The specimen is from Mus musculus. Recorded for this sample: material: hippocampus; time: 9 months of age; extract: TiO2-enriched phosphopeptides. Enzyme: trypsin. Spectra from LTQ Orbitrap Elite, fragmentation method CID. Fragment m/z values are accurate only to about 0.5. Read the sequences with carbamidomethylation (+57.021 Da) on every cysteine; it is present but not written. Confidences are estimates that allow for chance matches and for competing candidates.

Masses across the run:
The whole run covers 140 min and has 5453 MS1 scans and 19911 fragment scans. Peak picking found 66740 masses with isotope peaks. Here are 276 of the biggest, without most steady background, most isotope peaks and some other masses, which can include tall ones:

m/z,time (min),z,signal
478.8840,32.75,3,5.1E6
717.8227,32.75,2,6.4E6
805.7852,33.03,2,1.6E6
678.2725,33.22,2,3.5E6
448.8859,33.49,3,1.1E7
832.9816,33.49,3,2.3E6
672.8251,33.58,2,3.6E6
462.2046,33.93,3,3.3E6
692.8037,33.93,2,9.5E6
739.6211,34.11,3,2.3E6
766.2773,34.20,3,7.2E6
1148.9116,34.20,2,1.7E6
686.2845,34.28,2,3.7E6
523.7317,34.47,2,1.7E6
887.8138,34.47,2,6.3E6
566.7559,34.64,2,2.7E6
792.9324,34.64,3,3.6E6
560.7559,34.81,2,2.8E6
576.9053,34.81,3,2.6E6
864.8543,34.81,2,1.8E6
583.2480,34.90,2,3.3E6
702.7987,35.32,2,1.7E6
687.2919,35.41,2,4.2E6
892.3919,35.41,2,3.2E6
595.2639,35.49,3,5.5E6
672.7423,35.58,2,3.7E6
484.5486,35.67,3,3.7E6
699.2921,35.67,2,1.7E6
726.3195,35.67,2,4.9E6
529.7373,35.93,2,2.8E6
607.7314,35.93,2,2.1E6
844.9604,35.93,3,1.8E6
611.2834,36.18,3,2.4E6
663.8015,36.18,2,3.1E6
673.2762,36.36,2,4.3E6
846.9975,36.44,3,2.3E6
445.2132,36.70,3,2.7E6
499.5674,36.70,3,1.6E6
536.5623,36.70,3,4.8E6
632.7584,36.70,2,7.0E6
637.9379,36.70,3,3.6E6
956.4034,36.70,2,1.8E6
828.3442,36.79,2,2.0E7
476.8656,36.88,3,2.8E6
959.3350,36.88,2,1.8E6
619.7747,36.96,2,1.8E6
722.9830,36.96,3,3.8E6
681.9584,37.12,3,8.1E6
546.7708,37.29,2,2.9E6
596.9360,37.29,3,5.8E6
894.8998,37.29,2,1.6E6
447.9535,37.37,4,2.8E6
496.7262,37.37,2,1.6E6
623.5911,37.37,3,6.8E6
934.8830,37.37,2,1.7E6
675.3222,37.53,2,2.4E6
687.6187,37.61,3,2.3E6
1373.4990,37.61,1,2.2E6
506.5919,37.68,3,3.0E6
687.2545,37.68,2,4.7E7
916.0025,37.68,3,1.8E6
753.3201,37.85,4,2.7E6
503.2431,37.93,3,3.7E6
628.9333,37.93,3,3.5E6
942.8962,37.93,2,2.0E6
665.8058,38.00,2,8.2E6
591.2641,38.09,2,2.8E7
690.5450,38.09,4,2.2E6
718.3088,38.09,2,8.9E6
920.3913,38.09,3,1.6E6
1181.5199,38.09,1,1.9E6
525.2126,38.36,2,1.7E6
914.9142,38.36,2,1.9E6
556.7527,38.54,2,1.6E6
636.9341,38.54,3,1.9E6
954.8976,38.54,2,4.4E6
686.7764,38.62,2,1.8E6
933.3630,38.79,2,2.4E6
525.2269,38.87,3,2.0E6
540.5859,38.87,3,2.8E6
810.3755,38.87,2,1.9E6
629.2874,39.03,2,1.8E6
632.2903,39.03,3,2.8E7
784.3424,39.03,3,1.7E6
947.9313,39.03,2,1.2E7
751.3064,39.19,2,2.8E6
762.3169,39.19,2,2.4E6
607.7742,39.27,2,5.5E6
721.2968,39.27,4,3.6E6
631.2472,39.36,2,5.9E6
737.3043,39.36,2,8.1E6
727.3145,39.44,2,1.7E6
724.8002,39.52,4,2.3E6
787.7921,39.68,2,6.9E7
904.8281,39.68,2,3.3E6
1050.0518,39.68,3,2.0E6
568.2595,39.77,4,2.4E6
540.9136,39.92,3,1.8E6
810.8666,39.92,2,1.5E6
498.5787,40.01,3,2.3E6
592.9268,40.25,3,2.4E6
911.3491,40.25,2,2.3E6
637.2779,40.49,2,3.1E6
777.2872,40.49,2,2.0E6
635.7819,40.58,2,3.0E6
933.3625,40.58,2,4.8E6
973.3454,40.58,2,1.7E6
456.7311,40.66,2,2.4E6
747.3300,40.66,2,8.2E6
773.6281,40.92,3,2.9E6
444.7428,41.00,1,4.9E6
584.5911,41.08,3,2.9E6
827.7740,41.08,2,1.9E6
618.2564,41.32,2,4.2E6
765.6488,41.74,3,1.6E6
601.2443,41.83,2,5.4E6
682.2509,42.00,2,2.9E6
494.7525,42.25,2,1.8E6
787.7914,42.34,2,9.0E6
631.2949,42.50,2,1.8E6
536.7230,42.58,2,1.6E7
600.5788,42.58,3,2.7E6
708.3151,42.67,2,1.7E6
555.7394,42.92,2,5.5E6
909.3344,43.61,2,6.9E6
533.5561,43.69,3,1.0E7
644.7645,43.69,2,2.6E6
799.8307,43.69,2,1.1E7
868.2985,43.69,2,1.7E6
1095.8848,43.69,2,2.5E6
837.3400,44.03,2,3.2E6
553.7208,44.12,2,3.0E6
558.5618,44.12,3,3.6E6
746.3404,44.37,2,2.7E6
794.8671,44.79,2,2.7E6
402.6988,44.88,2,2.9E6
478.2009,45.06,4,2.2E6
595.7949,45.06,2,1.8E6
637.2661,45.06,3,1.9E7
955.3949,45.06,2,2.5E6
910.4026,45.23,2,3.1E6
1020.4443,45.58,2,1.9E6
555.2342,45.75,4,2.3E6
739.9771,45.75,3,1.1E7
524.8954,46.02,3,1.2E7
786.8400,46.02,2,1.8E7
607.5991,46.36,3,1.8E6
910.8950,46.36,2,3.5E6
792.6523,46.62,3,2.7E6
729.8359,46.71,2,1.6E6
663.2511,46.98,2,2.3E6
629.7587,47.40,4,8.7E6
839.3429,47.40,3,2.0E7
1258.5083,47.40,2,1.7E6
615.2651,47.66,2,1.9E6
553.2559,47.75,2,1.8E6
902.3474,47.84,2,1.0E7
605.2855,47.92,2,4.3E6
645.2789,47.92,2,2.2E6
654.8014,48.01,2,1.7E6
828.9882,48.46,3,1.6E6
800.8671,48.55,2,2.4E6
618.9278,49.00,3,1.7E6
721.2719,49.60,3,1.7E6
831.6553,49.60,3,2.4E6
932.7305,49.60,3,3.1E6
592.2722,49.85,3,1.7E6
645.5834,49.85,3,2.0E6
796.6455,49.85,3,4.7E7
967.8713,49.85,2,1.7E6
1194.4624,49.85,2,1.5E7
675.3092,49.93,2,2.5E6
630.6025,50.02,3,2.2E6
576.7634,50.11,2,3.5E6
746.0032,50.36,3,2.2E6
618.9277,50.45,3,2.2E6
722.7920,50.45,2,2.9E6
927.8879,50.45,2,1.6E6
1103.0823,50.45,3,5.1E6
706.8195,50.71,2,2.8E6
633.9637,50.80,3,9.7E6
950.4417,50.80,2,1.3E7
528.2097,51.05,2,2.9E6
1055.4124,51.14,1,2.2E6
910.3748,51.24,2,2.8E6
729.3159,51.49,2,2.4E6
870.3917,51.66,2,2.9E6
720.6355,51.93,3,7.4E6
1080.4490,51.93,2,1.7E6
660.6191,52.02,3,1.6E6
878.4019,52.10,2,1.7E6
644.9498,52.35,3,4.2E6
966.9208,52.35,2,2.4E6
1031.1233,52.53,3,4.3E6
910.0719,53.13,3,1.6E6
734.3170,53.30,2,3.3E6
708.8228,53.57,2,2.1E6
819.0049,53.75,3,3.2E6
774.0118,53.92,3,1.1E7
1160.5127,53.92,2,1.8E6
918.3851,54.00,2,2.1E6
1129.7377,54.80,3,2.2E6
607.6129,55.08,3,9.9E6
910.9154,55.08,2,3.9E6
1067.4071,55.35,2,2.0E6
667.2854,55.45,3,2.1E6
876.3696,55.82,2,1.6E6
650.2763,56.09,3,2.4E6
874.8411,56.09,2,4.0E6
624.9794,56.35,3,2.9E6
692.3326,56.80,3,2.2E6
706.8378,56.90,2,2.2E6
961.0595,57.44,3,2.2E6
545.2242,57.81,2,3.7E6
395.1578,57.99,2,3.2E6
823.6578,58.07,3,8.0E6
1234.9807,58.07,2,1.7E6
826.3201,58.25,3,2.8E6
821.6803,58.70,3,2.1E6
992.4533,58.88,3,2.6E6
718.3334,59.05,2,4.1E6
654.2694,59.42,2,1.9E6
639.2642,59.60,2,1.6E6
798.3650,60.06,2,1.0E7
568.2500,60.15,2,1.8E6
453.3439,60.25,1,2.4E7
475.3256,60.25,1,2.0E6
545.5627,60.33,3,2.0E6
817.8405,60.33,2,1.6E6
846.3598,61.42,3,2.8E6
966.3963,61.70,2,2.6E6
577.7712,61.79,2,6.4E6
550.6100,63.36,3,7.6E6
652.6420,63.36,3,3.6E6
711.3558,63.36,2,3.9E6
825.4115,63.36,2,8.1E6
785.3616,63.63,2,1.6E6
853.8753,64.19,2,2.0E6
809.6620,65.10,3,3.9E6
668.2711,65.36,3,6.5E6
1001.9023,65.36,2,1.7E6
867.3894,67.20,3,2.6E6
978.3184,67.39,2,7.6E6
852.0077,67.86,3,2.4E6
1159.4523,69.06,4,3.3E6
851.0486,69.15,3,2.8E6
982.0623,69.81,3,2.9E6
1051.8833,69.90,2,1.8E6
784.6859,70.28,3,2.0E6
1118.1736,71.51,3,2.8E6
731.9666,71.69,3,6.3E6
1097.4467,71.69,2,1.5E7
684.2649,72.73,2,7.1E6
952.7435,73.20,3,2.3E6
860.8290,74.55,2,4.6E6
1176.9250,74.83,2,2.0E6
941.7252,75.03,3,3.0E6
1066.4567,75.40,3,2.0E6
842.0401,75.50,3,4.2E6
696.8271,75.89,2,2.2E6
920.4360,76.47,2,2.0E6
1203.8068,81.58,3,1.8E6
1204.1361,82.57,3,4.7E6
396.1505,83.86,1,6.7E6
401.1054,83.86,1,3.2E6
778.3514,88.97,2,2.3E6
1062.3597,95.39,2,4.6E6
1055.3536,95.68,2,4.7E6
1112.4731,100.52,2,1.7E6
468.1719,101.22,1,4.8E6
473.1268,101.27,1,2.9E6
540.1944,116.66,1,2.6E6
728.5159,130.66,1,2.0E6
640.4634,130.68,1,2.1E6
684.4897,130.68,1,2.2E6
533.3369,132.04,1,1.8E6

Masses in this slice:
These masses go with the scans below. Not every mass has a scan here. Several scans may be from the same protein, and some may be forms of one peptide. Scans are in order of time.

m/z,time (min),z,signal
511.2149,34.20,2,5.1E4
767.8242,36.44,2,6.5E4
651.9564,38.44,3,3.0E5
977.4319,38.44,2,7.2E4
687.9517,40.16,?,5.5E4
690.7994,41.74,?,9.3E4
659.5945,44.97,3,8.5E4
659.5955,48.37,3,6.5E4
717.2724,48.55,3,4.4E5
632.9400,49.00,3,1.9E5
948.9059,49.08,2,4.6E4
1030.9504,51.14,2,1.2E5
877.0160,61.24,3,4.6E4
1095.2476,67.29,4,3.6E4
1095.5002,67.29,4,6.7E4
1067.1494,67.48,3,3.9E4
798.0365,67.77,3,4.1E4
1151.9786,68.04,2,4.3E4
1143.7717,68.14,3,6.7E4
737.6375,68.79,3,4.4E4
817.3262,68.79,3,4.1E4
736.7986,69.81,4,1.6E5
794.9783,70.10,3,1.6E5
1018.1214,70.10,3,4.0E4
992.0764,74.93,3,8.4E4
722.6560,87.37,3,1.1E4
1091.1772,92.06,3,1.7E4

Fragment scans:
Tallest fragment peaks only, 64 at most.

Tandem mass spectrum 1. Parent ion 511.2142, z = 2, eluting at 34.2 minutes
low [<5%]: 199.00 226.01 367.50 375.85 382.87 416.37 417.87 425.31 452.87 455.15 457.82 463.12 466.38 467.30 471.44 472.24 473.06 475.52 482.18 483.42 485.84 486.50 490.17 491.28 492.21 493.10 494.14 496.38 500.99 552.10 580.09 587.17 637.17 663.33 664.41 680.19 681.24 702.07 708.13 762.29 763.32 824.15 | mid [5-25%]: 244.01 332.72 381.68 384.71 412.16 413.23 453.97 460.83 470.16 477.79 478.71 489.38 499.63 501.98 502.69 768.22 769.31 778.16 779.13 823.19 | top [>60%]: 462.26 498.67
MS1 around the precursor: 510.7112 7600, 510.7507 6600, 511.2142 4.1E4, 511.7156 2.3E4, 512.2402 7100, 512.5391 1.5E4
Annotated peaks: 244.01 [y2+ +PK]; 470.16 [y4+ +PE]; 637.17 [y5+ +S[Phospho]]; 708.13 [y6+ +A]; 823.19 [y7+ +D]; 412.16 [y7++]; 460.83 [y8++ +P]; 199.00 [b2+ +TP]; 552.10 [b5+ +DAS[Phospho]]; 778.16 [b7+ +PE]; 226.01 [y2-H2O+]; 453.97 [b5-H3PO4+]; 680.19 [b7-H3PO4+]; 462.26 [parent-H3PO4++]; 501.98 [parent-H2O++]; 455.15 [b5-H3PO4+ 13C]; 779.13 [b7+ 13C]; 824.15 [y7+ 13C]
Peptide candidates:
- TPDAS[Phospho]PEPK (confidence 95%)

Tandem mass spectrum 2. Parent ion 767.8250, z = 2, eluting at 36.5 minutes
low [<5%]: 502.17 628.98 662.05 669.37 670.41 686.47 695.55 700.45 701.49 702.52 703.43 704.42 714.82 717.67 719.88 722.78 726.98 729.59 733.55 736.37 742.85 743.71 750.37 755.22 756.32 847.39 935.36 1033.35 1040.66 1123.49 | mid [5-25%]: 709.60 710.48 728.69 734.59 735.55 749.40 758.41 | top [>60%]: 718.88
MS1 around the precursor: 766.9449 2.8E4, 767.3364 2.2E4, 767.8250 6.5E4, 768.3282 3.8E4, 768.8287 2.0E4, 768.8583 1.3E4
Annotated peaks: 502.17 [y4+]; 628.98 [y12++]; 1033.35 [b10+]; 758.41 [y7-NH3+]; 935.36 [b10-H3PO4+]; 718.88 [parent-H3PO4++]
Peptide candidates:
- T[Phospho]PPAANQASDPEEK (confidence 85%)
- something else (confidence 15%)

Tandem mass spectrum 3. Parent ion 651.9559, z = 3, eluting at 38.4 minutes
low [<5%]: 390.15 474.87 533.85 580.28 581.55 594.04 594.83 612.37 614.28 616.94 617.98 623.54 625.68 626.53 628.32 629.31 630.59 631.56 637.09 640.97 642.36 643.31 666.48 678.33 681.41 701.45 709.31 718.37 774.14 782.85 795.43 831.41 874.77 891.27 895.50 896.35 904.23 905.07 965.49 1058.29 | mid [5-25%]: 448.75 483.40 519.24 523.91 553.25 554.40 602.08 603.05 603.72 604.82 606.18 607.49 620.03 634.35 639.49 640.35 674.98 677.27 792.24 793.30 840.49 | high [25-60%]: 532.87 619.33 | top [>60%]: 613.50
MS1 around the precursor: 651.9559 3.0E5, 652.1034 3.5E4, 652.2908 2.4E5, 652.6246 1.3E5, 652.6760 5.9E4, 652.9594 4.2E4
Annotated peaks: 390.15 [y3+ +DQK]; 519.24 [y4+ +E]; 606.18 [y5+ +S]; 677.27 [y6+ +A]; 792.24 [y7+ +D]; 891.27 [y8+ +V]; 1058.29 [y9+ +S[Phospho]]; 580.28 [y10++ +T]; 553.25 [b5+]; 681.41 [b6+ +Q]; 795.43 [b7+ +N]; 896.35 [b8+ +T]; 448.75 [b8++]; 639.49 [b11++ +S[Phospho]VD]; 674.98 [b12++ +A]; 718.37 [b13++ +S]; 782.85 [b14++ +E]; 965.49 [b9-H3PO4+]; 483.40 [b9-H3PO4++]; 625.68 [b12-H3PO4++]; 619.33 [parent-H3PO4+++]; 678.33 [y6+ 13C]; 793.30 [y7+ 13C]
Peptide candidates:
- RPEAVQNTS[Phospho]VDASEDQK (confidence 95%)

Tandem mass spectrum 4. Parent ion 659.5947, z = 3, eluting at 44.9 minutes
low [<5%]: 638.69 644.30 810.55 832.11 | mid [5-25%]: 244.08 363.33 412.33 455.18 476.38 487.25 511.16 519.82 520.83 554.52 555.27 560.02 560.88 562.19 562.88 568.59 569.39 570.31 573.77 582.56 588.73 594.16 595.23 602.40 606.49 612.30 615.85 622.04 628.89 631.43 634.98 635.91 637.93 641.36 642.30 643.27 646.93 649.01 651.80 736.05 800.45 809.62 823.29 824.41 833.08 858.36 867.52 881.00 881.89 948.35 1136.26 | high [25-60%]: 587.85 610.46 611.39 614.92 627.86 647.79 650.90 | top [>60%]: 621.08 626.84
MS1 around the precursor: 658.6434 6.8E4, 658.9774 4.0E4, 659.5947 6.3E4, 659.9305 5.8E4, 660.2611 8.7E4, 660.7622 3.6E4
Annotated peaks: 244.08 [y2+ +PK]; 569.39 [y5+ +PVE]; 823.29 [y7+ +SS[Phospho]]; 412.33 [y7++]; 881.00 [y14++]; 587.85 [y14+++]; 621.08 [b10++]; 867.52 [b14++]; 455.18 [y4-NH3+]; 363.33 [y7-H3PO4++]; 1136.26 [b9-H2O+]; 858.36 [b14-H2O++]; 626.84 [parent-H3PO4+++]; 570.31 [y5+ 13C]; 824.41 [y7+ 13C]
Peptide candidates:
- ESPCRDS[Phospho]LESS[Phospho]PVEPK (confidence 70%)
- ES[Phospho]PCRDSLESS[Phospho]PVEPK (confidence 10%)
- ESPCRDS[Phospho]LES[Phospho]SPVEPK (confidence 5%)
- something else (confidence 15%)
The fragments leave the site open.

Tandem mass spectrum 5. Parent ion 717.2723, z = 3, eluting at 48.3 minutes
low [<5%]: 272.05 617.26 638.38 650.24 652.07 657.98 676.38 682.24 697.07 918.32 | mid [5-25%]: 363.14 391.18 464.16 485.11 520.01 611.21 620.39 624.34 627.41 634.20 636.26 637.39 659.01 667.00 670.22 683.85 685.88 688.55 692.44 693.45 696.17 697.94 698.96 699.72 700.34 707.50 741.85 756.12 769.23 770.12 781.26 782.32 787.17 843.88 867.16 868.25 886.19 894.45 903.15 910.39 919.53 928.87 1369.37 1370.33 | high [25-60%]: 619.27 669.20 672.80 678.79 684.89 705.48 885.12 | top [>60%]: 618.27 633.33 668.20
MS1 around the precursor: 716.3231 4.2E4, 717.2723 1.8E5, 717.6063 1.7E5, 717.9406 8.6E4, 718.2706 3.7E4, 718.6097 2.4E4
Annotated peaks: 363.14 [y3+ +SEK]; 464.16 [y4+ +T]; 611.21 [y5+ +M[Oxidation]]; 668.20 [y6+ +G]; 781.26 [y7+ +I]; 391.18 [y7++]; 910.39 [y8+ +E]; 633.33 [y11++ +PEE]; 697.94 [y12++ +E]; 756.12 [b6+]; 885.12 [b7+ +E]; 1369.37 [b11+]; 741.85 [b12++ +I]; 770.12 [b13++ +G]; 843.88 [b14++ +M[Oxidation]]; 650.24 [y6-H2O+]; 624.34 [y11-H2O++]; 918.32 [y16-H3PO4++]; 787.17 [b7-H3PO4+]; 867.16 [b7-H2O+]; 636.26 [b11-H3PO4++]; 928.87 [b16-H2O++]; 894.45 [b15++ or y15-NH3++]; 684.89 [parent-H3PO4+++]; 669.20 [y6+ 13C]; 782.32 [y7+ 13C]; 868.25 [b7-H2O+ 13C]; 886.19 [b7+ 13C]; 1370.33 [b11+ 13C]
Peptide candidates:
- ESES[Phospho]DQEPEEEIGM[Oxidation]TSEK (confidence 75%)
- ES[Phospho]ESDQEPEEEIGM[Oxidation]TSEK (confidence 25%)
The fragments leave the site open.

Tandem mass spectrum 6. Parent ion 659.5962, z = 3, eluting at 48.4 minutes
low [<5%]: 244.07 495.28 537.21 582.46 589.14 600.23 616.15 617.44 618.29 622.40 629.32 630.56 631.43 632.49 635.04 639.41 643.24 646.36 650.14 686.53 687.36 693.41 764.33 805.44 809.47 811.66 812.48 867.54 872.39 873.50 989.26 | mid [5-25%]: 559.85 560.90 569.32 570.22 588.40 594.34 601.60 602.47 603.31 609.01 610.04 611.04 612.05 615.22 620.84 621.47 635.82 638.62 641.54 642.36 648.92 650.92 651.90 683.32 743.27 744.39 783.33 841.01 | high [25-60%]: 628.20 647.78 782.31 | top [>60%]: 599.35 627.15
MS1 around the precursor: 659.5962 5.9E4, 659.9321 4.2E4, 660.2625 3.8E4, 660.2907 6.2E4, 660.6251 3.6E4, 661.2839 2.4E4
Annotated peaks: 244.07 [y2+ +PK]; 569.32 [y5+ +PVE]; 743.27 [y7+ +SS]; 872.39 [y8+ +E]; 841.01 [y14++]; 627.15 [parent-H3PO4+++]; 570.22 [y5+ 13C]; 744.39 [y7+ 13C]
Peptide candidates:
- ES[Phospho]PCRDS[Phospho]LESSPVEPK (confidence 55%)
- ES[Phospho]PCRDSLESS[Phospho]PVEPK (confidence 25%)
- something else (confidence 20%)
The fragments leave the site open.

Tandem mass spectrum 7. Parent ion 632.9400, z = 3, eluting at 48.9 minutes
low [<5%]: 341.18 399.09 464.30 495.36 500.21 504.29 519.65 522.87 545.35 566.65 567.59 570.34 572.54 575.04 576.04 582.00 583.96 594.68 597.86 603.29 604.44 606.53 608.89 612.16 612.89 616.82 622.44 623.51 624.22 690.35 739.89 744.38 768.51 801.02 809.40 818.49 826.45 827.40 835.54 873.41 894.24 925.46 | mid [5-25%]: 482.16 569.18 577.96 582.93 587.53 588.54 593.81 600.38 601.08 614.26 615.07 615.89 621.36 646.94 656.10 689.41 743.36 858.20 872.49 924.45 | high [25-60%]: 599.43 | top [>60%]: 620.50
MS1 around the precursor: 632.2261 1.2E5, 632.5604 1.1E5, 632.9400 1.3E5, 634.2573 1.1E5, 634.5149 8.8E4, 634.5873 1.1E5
Annotated peaks: 569.18 [y5+]; 743.36 [y7+ +SS]; 872.49 [y8+ +E]; 464.30 [b8-H3PO4++]; 615.89 [b11-H3PO4++]; 570.34 [y5+ 13C]; 744.38 [y7+ 13C]; 873.41 [y8+ 13C]
Peptide candidates:
- ES[Phospho]PCRDSLESSPVEPK (confidence 95%)

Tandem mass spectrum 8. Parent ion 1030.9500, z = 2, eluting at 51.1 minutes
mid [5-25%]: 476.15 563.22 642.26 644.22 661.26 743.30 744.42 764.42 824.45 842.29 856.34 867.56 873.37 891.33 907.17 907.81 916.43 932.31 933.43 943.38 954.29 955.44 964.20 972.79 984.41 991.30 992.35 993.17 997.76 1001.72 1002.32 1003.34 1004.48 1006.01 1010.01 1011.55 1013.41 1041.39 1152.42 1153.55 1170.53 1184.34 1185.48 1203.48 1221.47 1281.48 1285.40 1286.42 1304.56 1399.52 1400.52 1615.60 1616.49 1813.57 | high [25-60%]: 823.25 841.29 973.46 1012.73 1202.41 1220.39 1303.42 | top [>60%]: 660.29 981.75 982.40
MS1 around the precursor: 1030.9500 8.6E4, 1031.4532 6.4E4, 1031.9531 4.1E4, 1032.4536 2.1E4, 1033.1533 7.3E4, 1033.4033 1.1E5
Annotated peaks: 476.15 [y4+]; 563.22 [y5+ +S]; 660.29 [y6+ +P]; 841.29 [y7+ +T[Phospho]]; 954.29 [y8+ +L]; 1041.39 [y9+ +S]; 1170.53 [y10+ +E]; 1399.52 [y12+ +TQ]; 1615.60 [y14+ +SE]; 916.43 [y16++ +SE]; 891.33 [b8+]; 1220.39 [b11+ +ESL]; 1813.57 [b16+]; 642.26 [y6-H2O+]; 743.30 [y7-H3PO4+]; 823.25 [y7-H2O+]; 856.34 [y8-H3PO4+]; 943.38 [y9-H3PO4+]; 1152.42 [y10-H2O+]; 1281.48 [y11-NH3+]; 867.56 [y16-H3PO4++]; 644.22 [b6-H2O+]; 873.37 [b8-H2O+]; 1002.32 [b9-H2O+]; 1202.41 [b11-H2O+]; 1303.42 [b12-H3PO4+]; 992.35 [a9+]; 981.75 [parent-H3PO4++]; 661.26 [y6+ 13C]; 744.42 [y7-H3PO4+ 13C]; 842.29 [y7+ 13C]; 955.44 [y8+ 13C]; 1153.55 [y10-H2O+ 13C]; 1203.48 [b11-H2O+ 13C]; 1221.47 [b11+ 13C]; 1304.56 [b12-H3PO4+ 13C]; 1616.49 [y14+ 13C]
Peptide candidates:
- TQSESETQESLT[Phospho]PSEVTK (confidence 70%)
- TQSESETQESLTPS[Phospho]EVTK (confidence 25%)
The fragments leave the site open.

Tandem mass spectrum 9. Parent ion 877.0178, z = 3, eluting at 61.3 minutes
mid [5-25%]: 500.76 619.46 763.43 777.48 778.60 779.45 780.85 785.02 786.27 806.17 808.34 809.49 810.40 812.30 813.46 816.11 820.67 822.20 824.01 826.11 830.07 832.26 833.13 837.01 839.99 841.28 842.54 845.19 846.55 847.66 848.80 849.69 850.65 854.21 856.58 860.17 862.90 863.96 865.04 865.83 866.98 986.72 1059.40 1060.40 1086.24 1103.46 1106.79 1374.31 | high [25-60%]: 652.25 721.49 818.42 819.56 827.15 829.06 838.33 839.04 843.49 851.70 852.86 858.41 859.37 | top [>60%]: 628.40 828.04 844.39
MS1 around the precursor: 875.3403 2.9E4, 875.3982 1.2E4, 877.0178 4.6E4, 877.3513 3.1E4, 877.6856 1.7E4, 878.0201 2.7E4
Annotated peaks: 858.41 [y8+]; 500.76 [y10++ +AA]; 628.40 [y13++ +PGT]; 721.49 [y15++ +GE]; 786.27 [y16++ +E]; 986.72 [y20++]; 819.56 [y24+++]; 1059.40 [b9+]; 1374.31 [b12+ +EGE]; 850.65 [b16++]; 826.11 [b7-H2O+]; 844.39 [parent-H3PO4+++]
Peptide candidates:
- [Acetyl]-MDS[Phospho]DSGEQSEGEPGTAAGPHVFSSK (confidence 50%)
- [Acetyl]-MDSDS[Phospho]GEQSEGEPGTAAGPHVFSSK (confidence 40%)
The fragments leave the site open.

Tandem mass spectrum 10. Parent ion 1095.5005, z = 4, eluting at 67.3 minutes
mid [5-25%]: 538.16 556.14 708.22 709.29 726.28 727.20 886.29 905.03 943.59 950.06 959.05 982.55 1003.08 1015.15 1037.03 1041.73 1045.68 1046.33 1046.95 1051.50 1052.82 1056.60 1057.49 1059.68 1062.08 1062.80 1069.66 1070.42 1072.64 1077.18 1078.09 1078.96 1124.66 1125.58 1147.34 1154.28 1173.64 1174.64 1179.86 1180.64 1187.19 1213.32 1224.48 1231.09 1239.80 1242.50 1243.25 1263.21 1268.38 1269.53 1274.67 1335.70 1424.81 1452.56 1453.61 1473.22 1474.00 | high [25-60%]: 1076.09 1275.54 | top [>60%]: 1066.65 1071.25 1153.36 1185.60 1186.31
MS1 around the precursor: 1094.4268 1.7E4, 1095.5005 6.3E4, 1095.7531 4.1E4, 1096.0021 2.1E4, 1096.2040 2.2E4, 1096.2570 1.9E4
Annotated peaks: 886.29 [y8+]; 1242.50 [y11+ +VQE]; 1452.56 [y13+ +PI]; 1173.64 [y21++]; 1473.22 [y26++]; 1078.09 [y29+++ +GTK]; 1153.36 [y31+++ +PE]; 1185.60 [y32+++ +P]; 556.14 [b5+]; 1147.34 [b10+]; 1046.33 [b28+++]; 1124.66 [y21-H3PO4++]; 538.16 [b5-H2O+]; 726.28 [b7-H3PO4+]; 1056.60 [b19-H2O++]; 1071.25 [parent-H3PO4++++]; 727.20 [b7-H3PO4+ 13C]; 1453.61 [y13+ 13C]
Peptide candidates:
- TPEDIST[Phospho]PPEGTKPCLQTPVTSERGS[Phospho]PIVQEPEEASEPK isolated at M+1 (confidence 20%)
- TPEDIS[Phospho]TPPEGTKPCLQTPVTSERGS[Phospho]PIVQEPEEASEPK isolated at M+1 (confidence 20%)
- T[Phospho]PEDISTPPEGTKPCLQTPVTSERGS[Phospho]PIVQEPEEASEPK isolated at M+1 (confidence 15%)
- TPEDIST[Phospho]PPEGTKPCLQTPVTS[Phospho]ERGSPIVQEPEEASEPK isolated at M+1 (confidence 5%)
- something else (confidence 40%)
The fragments leave the site open.

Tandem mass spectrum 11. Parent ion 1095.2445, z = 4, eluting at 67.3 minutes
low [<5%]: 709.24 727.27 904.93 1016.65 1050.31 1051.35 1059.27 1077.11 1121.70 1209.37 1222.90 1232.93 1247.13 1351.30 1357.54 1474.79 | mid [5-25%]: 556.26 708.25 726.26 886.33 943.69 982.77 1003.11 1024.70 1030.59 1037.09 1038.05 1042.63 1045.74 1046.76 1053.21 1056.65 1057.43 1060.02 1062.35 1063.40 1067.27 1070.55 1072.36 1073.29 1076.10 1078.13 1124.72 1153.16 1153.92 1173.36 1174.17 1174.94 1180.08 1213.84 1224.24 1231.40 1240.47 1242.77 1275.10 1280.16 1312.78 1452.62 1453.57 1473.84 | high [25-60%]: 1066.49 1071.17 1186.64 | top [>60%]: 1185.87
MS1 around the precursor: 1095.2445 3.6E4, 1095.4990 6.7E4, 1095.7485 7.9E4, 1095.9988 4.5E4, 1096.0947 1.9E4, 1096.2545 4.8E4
Annotated peaks: 886.33 [y8+]; 1242.77 [y11+ +VQE]; 1452.62 [y13+ +PI]; 1224.24 [y22++]; 1185.87 [y32+++]; 1275.10 [y34+++ +ST[Phospho]]; 1312.78 [y35+++ +I]; 556.26 [b5+]; 726.26 [b7-H3PO4+]; 1016.65 [b19-H3PO4++]; 1056.65 [b19-H2O++]; 943.69 [b26-H3PO4+++]; 1066.49 [b20-H3PO4++ or y19-H2O++]; 1124.72 [y21-H3PO4++ or y20++]; 1153.16 [y32-H3PO4+++ or y31+++]; 1071.17 [parent-H3PO4++++]; 727.27 [b7-H3PO4+ 13C]; 1453.57 [y13+ 13C]
Peptide candidates:
- TPEDIST[Phospho]PPEGTKPCLQTPVTSERGS[Phospho]PIVQEPEEASEPK (confidence 15%)
- T[Phospho]PEDISTPPEGTKPCLQTPVTSERGS[Phospho]PIVQEPEEASEPK (confidence 15%)
- TPEDIS[Phospho]TPPEGTKPCLQTPVTSERGS[Phospho]PIVQEPEEASEPK (confidence 15%)
- TPEDISTPPEGT[Phospho]KPCLQTPVTSERGSPIVQEPEEAS[Phospho]EPK (confidence 5%)
- something else (confidence 50%)
The fragments leave the site open.

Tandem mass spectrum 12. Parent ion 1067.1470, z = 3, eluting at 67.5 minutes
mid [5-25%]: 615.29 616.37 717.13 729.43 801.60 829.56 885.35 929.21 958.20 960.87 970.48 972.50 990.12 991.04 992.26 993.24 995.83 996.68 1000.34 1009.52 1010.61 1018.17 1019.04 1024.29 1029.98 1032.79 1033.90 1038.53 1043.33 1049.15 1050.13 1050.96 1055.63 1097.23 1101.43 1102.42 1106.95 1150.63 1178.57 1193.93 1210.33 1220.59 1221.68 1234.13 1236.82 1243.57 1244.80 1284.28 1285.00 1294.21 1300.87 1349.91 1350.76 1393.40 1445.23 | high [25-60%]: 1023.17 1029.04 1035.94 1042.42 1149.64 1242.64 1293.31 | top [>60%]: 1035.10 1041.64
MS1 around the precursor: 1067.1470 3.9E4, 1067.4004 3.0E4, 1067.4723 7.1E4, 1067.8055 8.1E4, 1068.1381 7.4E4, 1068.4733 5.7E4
Annotated peaks: 1445.23 [y34++]; 1035.10 [b21++]; 1000.34 [b9-H2O+]; 1149.64 [b25++ or b10+]
Peptide candidates:
- AHTPT[Phospho]PGIYMGRPTHSGGGGGGGGGGGGGGGGGGGRR isolated at M+1 (confidence 30%)
- AHT[Phospho]PTPGIYMGRPTHSGGGGGGGGGGGGGGGGGGGRR isolated at M+1 (confidence 20%)
- AHTPTPGIYMGRPTHS[Phospho]GGGGGGGGGGGGGGGGGGGRR isolated at M+1 (confidence 10%)
- AHTPTPGIYMGRPT[Phospho]HSGGGGGGGGGGGGGGGGGGGRR isolated at M+1 (confidence 5%)
- something else (confidence 35%)
The fragments leave the site open.

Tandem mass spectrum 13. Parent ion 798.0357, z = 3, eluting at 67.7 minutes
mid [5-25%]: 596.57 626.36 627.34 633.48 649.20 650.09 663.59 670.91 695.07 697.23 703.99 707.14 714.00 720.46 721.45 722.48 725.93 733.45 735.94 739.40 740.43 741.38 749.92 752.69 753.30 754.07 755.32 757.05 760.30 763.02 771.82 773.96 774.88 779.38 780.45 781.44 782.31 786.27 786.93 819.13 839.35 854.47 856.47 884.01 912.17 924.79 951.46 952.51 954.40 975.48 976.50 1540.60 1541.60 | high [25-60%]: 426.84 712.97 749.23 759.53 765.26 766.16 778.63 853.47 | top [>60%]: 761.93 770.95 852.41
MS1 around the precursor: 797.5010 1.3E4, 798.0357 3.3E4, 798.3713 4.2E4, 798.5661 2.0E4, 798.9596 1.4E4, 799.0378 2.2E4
Annotated peaks: 626.36 [y6+]; 852.41 [y8+ +PE]; 951.46 [y9+ +V]; 697.23 [y13++]; 819.13 [y15++ +DE]; 912.17 [y17++ +SV]; 976.50 [y18++ +E]; 779.38 [y21+++ +SS[Phospho]E]; 721.45 [b13++]; 1540.60 [b14+ +V]; 770.95 [b14++]; 426.84 [y12+++ or y8++]; 765.26 [parent-H3PO4+++]; 853.47 [y8+ 13C]; 952.51 [y9+ 13C]; 1541.60 [b14+ 13C]
Peptide candidates:
- GSS[Phospho]EESVDEDRGLVPEPLPTAK (confidence 45%)
- GS[Phospho]SEESVDEDRGLVPEPLPTAK (confidence 45%)
The fragments leave the site open.

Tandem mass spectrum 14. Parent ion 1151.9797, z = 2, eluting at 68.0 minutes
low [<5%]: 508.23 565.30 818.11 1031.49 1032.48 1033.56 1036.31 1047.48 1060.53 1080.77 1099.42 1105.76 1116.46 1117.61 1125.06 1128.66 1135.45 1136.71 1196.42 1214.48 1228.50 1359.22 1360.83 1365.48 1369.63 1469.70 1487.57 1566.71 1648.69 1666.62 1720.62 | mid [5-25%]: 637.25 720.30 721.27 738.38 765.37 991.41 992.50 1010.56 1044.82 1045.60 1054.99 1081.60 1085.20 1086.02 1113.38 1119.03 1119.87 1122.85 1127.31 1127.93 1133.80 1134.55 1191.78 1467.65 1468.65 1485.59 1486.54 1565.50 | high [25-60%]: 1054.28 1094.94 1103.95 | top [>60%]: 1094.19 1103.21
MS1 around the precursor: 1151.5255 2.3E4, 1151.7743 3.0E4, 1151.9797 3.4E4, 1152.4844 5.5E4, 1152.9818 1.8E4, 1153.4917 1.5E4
Annotated peaks: 565.30 [y5+]; 765.37 [y7+ +SL]; 991.41 [y9+ +PE]; 1565.50 [y13+]; 1666.62 [y14+ +T]; 508.23 [b5+]; 637.25 [b6+ +E]; 738.38 [b7+ +T]; 1060.53 [y10-H3PO4+]; 1467.65 [y13-H3PO4+]; 1648.69 [y14-H2O+]; 720.30 [b7-H2O+]; 1047.48 [b10-H3PO4+]; 1127.31 [b10-H2O+]; 1214.48 [b11-H3PO4+]; 1720.62 [b15-H2O+]; 1103.21 [parent-H3PO4++]; 721.27 [b7-H2O+ 13C]; 992.50 [y9+ 13C]
Peptide candidates:
- HEGLAETPET[Phospho]S[Phospho]PESLSFSPK (confidence 35%)
- HEGLAET[Phospho]PETS[Phospho]PESLSFSPK (confidence 35%)
- something else (confidence 30%)
The fragments leave the site open.

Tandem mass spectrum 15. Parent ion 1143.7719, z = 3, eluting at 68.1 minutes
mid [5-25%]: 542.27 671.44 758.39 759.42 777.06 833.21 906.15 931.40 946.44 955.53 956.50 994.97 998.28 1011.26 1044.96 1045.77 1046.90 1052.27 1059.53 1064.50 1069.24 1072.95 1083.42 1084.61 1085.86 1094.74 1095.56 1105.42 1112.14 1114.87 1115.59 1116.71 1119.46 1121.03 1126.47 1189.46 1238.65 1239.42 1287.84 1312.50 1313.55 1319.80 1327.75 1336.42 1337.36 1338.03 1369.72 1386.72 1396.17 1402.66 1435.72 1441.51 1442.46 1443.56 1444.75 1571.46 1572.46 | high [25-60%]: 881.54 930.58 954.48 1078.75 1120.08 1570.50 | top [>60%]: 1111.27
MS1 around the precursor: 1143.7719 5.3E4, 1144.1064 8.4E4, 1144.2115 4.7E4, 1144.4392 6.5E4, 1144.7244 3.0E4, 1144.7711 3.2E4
Annotated peaks: 542.27 [y5+]; 671.44 [y6+ +E]; 758.39 [y7+ +S]; 954.48 [y9+ +PV]; 1083.42 [y10+ +E]; 1313.55 [y12+ +DD]; 930.58 [y16++]; 994.97 [y17++ +E]; 1059.53 [y18++ +E]; 1312.50 [b11+]; 1441.51 [b12+ +E]; 1570.50 [b13+ +E]; 1238.65 [b20++]; 1336.42 [b22++ +PV]; 1444.75 [b24++ +SE]; 1189.46 [b20-H3PO4++]; 881.54 [y16-H3PO4++ or y15++]; 1111.27 [parent-H3PO4+++]; 759.42 [y7+ 13C]; 955.53 [y9+ 13C]; 1084.61 [y10+ 13C]; 1442.46 [b12+ 13C]; 1571.46 [b13+ 13C]
Peptide candidates:
- GQMTEDIRS[Phospho]DVEEPDS[Phospho]S[Phospho]DDEPVSEGPQLK (confidence 65%)
- GQMT[Phospho]EDIRSDVEEPDS[Phospho]S[Phospho]DDEPVSEGPQLK (confidence 25%)
The fragments leave the site open.

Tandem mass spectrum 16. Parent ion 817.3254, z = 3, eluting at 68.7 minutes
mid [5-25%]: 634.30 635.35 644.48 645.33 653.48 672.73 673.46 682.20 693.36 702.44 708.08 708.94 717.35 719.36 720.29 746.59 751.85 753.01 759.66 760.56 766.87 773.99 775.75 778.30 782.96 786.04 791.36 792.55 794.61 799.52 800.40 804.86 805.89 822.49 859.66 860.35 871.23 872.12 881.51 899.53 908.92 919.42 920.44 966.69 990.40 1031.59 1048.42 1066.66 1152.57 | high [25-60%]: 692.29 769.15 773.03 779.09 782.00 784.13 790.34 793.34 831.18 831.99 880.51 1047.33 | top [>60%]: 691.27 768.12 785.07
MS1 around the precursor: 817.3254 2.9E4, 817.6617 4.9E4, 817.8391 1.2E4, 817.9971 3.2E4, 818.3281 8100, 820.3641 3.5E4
Annotated peaks: 634.30 [y6+]; 691.27 [y7+ +G]; 790.34 [y8+ +V]; 919.42 [y9+ +E]; 990.40 [y10+ +A]; 1047.33 [y11+ +G]; 899.53 [y17++]; 702.44 [b11++]; 880.51 [b15++]; 908.92 [b16++ +G]; 1066.66 [b19++ +DEA]; 1152.57 [b21++ +GD]; 717.35 [b13-H3PO4++]; 782.00 [b14-H3PO4++]; 653.48 [b11-H3PO4++ or b5+]; 831.18 [b14++ or b15-H3PO4++]; 785.07 [parent-H3PO4+++]; 692.29 [y7+ 13C]; 791.36 [y8+ 13C]; 920.44 [y9+ 13C]; 1048.42 [y11+ 13C]
Peptide candidates:
- RDS[Phospho]LTS[Phospho]PEDELGAEVGDEAGDK (confidence 65%)
- RDSLT[Phospho]S[Phospho]PEDELGAEVGDEAGDK (confidence 25%)
- RDS[Phospho]LT[Phospho]SPEDELGAEVGDEAGDK (confidence 5%)
The fragments leave the site open.

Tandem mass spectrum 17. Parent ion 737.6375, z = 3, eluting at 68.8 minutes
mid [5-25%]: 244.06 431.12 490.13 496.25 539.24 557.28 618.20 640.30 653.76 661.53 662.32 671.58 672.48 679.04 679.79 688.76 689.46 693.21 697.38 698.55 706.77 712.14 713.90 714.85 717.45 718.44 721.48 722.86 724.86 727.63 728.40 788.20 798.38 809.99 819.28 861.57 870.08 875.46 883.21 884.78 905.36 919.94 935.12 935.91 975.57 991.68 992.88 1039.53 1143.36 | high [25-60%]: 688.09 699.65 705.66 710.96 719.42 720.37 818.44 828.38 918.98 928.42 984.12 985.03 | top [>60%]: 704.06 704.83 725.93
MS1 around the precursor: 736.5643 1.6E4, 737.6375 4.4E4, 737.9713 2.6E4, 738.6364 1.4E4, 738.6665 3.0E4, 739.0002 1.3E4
Annotated peaks: 244.06 [y2+ +PK]; 490.13 [y4+ +DM]; 618.20 [y5+ +Q]; 818.44 [y7+ +SL]; 905.36 [y8+ +S]; 539.24 [b5+]; 883.21 [b8+ +QSE]; 1143.36 [b10+ +ME]; 653.76 [b11++ +Y]; 697.38 [b12++ +S]; 861.57 [b15++ +SLQ]; 918.98 [b16++ +D]; 928.42 [y16-H3PO4++]; 870.08 [b16-H3PO4++]; 984.12 [b18-H3PO4++ or b17++]; 819.28 [y7+ 13C]
Peptide candidates:
- SVAS[Phospho]NQSEMEYSSLQDMPK (confidence 45%)
- S[Phospho]VASNQSEMEYSSLQDMPK (confidence 30%)
- SVASNQS[Phospho]EMEYSSLQDMPK (confidence 20%)
The fragments leave the site open.

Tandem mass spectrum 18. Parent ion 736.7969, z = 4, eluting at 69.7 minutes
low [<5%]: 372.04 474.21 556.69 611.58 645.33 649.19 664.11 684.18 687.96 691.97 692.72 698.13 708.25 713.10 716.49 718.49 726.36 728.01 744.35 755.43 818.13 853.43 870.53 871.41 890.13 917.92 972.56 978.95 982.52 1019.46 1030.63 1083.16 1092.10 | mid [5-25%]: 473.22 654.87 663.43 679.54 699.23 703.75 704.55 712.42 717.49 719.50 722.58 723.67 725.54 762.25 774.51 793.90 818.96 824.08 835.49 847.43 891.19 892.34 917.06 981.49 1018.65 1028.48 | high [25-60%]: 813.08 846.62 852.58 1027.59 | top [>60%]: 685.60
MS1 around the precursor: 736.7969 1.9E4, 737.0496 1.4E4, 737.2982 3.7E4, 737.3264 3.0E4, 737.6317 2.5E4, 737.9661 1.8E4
Annotated peaks: 649.19 [y5+]; 835.49 [y13++]; 1027.59 [y17++]; 685.60 [y17+++]; 818.96 [y21+++]; 852.58 [y22+++ +T]; 663.43 [b6+]; 891.19 [b8+ +VE]; 473.22 [b4-H2O+]; 645.33 [b6-H2O+]; 744.35 [b7-H2O+]; 712.42 [parent-H3PO4++++]; 474.21 [b4-H2O+ 13C]
Peptide candidates:
- EFITGDVEPTDAESAWHS[Phospho]ENEEEDK (confidence 65%)
- EFITGDVEPTDAES[Phospho]AWHSENEEEDK (confidence 30%)
The fragments leave the site open.

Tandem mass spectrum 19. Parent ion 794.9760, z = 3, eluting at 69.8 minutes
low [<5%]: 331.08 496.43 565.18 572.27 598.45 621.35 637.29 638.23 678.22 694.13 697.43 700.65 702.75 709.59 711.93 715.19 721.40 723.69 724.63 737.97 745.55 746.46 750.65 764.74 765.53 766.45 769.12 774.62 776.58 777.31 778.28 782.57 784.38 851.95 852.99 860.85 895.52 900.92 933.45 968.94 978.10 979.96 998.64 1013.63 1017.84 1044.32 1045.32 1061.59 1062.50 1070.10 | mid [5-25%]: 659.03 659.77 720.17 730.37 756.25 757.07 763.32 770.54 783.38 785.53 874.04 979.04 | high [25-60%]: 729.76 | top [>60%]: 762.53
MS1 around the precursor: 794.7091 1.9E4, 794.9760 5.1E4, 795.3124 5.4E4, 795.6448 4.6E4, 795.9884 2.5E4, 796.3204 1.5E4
Annotated peaks: no assignments
Peptide candidates: no peptide assigned

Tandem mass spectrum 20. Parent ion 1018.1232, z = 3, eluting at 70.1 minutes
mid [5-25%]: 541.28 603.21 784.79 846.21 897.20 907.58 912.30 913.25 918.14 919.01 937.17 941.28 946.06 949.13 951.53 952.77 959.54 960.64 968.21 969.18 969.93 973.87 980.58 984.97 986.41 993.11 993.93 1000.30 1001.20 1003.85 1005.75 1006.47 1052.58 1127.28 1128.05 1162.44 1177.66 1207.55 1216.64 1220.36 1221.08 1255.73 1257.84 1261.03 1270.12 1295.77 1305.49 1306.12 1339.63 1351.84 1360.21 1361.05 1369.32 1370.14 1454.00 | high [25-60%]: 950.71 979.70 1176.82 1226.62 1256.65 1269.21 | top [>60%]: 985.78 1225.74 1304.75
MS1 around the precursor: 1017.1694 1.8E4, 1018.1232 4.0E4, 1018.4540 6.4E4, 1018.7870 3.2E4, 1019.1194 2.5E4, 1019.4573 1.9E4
Annotated peaks: 541.28 [y5+]; 1162.44 [y10+]; 949.13 [y16++]; 1006.47 [y17++ +D]; 1225.74 [y21++]; 1269.21 [y22++ +S]; 1304.75 [y23++ +A]; 1369.32 [y24++ +E]; 913.25 [y24+++]; 979.70 [y26+++ +SL]; 603.21 [b6+]; 912.30 [b9+ +PVL]; 946.06 [b17++]; 1256.65 [b22++]; 1305.49 [b23++ +P]; 1454.00 [b26++ +SPL]; 1216.64 [y21-H2O++]; 1220.36 [y22-H3PO4++]; 1360.21 [y24-H2O++]; 897.20 [b17-H3PO4++]; 1207.55 [b22-H3PO4++]; 950.71 [y8+ or y25+++]; 1176.82 [y20++ or y21-H3PO4++]; 985.78 [parent-H3PO4+++]
Peptide candidates:
- DSLEASPVLEDNSSHKT[Phospho]PDS[Phospho]LEPSPLK (confidence 30%)
- DSLEASPVLEDNSS[Phospho]HKTPDS[Phospho]LEPSPLK (confidence 25%)
- DSLEASPVLEDNS[Phospho]SHKTPDS[Phospho]LEPSPLK (confidence 20%)
- DSLEASPVLEDNSSHKT[Phospho]PDSLEPS[Phospho]PLK (confidence 5%)
- something else (confidence 20%)
The fragments leave the site open.

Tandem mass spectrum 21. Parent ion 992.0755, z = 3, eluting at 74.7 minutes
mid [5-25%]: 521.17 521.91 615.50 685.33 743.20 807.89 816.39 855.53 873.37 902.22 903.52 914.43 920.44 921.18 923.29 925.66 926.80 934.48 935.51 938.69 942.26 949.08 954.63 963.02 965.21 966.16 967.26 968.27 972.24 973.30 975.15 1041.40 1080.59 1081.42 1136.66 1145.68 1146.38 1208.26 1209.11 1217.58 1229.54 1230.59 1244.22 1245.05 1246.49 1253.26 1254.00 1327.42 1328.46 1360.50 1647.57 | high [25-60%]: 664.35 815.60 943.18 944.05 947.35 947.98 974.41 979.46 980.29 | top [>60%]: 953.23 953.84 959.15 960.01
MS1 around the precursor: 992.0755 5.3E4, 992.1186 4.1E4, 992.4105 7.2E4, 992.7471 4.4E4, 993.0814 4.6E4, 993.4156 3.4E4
Annotated peaks: 902.22 [y6+]; 1327.42 [y10+]; 664.35 [y10++]; 807.89 [y13++ +EGT]; 973.30 [y16++ +SLM]; 1145.68 [y19++ +PCS]; 1217.58 [y21++ +GS]; 1253.26 [y22++ +A]; 685.33 [b7+]; 942.26 [b9+ +PC]; 1360.50 [b13+]; 972.24 [y7-NH3+]; 815.60 [b16-H2O++]; 914.43 [a9+]; 873.37 [y14++ or b17++]; 1229.54 [b12+ or y10-H3PO4+]; 1647.57 [b16+ or y14-H3PO4+]; 959.15 [parent-H3PO4+++]; 1328.46 [y10+ 13C]
Peptide candidates:
- QEVIAGSPCSSLMEGTPQISS[Phospho]EES[Phospho]YK (confidence 30%)
- QEVIAGSPCSSLMEGTPQISSEES[Phospho]Y[Phospho]K (confidence 20%)
- QEVIAGSPCSSLMEGTPQIS[Phospho]S[Phospho]EESYK (confidence 10%)
- QEVIAGSPCSSLMEGTPQIS[Phospho]SEES[Phospho]YK (confidence 10%)
- something else (confidence 30%)
The fragments leave the site open.

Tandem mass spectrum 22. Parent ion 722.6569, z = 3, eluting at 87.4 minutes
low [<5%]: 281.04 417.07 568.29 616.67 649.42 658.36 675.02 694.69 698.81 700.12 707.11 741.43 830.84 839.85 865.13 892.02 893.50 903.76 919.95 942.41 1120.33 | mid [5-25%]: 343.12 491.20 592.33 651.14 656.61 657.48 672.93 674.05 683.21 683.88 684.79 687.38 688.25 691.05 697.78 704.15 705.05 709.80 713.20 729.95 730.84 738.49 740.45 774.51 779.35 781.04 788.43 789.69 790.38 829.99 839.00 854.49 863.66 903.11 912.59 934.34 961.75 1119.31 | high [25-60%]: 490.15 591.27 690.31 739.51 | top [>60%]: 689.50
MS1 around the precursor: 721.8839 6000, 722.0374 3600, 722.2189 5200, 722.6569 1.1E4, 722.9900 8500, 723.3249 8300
Annotated peaks: 343.12 [y3+ +PAR]; 490.15 [y4+ +F]; 591.27 [y5+ +T]; 934.34 [y8+ +DEV]; 709.80 [y13++]; 1119.31 [b10+]; 616.67 [b11++ +L]; 788.43 [b14++ +DEV]; 839.00 [b15++ +T]; 707.11 [b7-H3PO4+]; 739.51 [b14-H3PO4++]; 789.69 [b15-H3PO4++]; 829.99 [b15-H2O++]; 491.20 [y4+ 13C]; 592.33 [y5+ 13C]; 1120.33 [b10+ 13C]
Peptide candidates:
- KGS[Phospho]IS[Phospho]DGSNILDEVTFPAR (confidence 60%)
- KGSIS[Phospho]DGS[Phospho]NILDEVTFPAR (confidence 20%)
- KGS[Phospho]ISDGS[Phospho]NILDEVTFPAR (confidence 20%)
The fragments leave the site open.

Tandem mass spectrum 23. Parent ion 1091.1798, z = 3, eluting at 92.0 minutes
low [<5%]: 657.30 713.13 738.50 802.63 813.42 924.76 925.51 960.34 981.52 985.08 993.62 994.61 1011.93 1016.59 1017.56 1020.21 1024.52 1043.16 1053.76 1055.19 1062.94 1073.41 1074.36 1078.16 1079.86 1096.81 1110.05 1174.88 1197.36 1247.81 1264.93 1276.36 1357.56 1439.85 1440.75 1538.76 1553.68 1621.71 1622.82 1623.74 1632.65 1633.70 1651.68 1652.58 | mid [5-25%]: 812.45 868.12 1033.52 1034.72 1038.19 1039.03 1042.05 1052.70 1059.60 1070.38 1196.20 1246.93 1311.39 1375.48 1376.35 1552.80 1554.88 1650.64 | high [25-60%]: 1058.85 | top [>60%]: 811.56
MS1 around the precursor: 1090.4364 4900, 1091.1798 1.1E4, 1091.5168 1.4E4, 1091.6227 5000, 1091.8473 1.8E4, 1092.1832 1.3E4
Annotated peaks: 1621.71 [y15+]; 811.56 [y15++]; 868.12 [y16++ +L]; 1196.20 [y22++]; 1311.39 [y24++ +ET]; 1375.48 [y26++ +GA]; 1650.64 [b15+]; 1059.60 [b10-H2O+ or b21-H3PO4++]; 1058.85 [parent-H3PO4+++]; 1622.82 [y15+ 13C]; 1651.68 [b15+ 13C]
Peptide candidates:
- S[Phospho]PEEGAETPVYLALLPPDAEGPHGQFVQDK (confidence 90%)

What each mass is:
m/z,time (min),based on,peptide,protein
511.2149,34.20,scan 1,TPDAS[Phospho]PEPK,Psmd1
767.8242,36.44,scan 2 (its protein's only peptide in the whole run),T[Phospho]PPAANQASDPEEK,Pcp4l1 (rests on one peptide)
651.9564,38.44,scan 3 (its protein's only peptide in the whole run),RPEAVQNTS[Phospho]VDASEDQK,Pde2a (rests on one peptide)
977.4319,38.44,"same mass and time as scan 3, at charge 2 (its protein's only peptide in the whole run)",RPEAVQNTS[Phospho]VDASEDQK,Pde2a (rests on one peptide)
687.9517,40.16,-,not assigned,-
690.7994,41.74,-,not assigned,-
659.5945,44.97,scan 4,ESPCRDS[Phospho]LESS[Phospho]PVEPK (site uncertain),Ank2
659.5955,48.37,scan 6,ES[Phospho]PCRDS[Phospho]LESSPVEPK (uncertain),"Ank2, if the peptide is right"
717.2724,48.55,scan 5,ESES[Phospho]DQEPEEEIGM[Oxidation]TSEK (site uncertain),Ank2
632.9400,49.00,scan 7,ES[Phospho]PCRDSLESSPVEPK,Ank2
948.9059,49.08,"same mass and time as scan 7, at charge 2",ES[Phospho]PCRDSLESSPVEPK,Ank2
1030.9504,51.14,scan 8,TQSESETQESLT[Phospho]PSEVTK (site uncertain),Ank2
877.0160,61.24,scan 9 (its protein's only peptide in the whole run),[Acetyl]-MDS[Phospho]DSGEQSEGEPGTAAGPHVFSSK (site uncertain),Tnfaip8l3 (rests on one peptide)
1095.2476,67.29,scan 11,TPEDIST[Phospho]PPEGTKPCLQTPVTSERGS[Phospho]PIVQEPEEASEPK (only a guess),"Ank2, if the peptide is right"
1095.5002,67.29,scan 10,TPEDIST[Phospho]PPEGTKPCLQTPVTSERGS[Phospho]PIVQEPEEASEPK isolated at M+1 (only a guess),"Ank2, if the peptide is right"
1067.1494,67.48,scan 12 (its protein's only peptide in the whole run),AHTPT[Phospho]PGIYMGRPTHSGGGGGGGGGGGGGGGGGGGRR isolated at M+1 (only a guess),"Tra2a, if the peptide is right (rests on one peptide)"
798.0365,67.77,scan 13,GSS[Phospho]EESVDEDRGLVPEPLPTAK (site uncertain),Ank2
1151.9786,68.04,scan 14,HEGLAETPET[Phospho]S[Phospho]PESLSFSPK (only a guess),"Ank2, if the peptide is right"
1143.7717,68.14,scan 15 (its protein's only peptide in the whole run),GQMTEDIRS[Phospho]DVEEPDS[Phospho]S[Phospho]DDEPVSEGPQLK (site uncertain),Cers4 (rests on one peptide)
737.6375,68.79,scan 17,SVAS[Phospho]NQSEMEYSSLQDMPK (site uncertain),Ccar2
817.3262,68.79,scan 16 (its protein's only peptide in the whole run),RDS[Phospho]LTS[Phospho]PEDELGAEVGDEAGDK (site uncertain),Fam171a2 (rests on one peptide)
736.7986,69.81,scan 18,EFITGDVEPTDAESAWHS[Phospho]ENEEEDK (site uncertain),Nap1l4
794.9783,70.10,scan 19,not assigned,-
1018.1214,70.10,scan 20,DSLEASPVLEDNSSHKT[Phospho]PDS[Phospho]LEPSPLK (site uncertain),Ank2
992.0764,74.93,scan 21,QEVIAGSPCSSLMEGTPQISS[Phospho]EES[Phospho]YK (only a guess),"Ank2, if the peptide is right"
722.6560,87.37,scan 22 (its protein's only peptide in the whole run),KGS[Phospho]IS[Phospho]DGSNILDEVTFPAR (site uncertain),Mlc1 (rests on one peptide)
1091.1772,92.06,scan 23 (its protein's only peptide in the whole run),S[Phospho]PEEGAETPVYLALLPPDAEGPHGQFVQDK,Cbr1 (rests on one peptide)

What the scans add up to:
- Scans 4, 5, 7, 8, 13 and 20: 5 peptides of Ankyrin-2 (Ank2, Q8C8R3). These scans cover residues 1425-1442, 1698-1719, 2322-2339 and 2394-2436 of its 3898 residues. Scans 6, 10, 11, 14 and 21 may belong here too.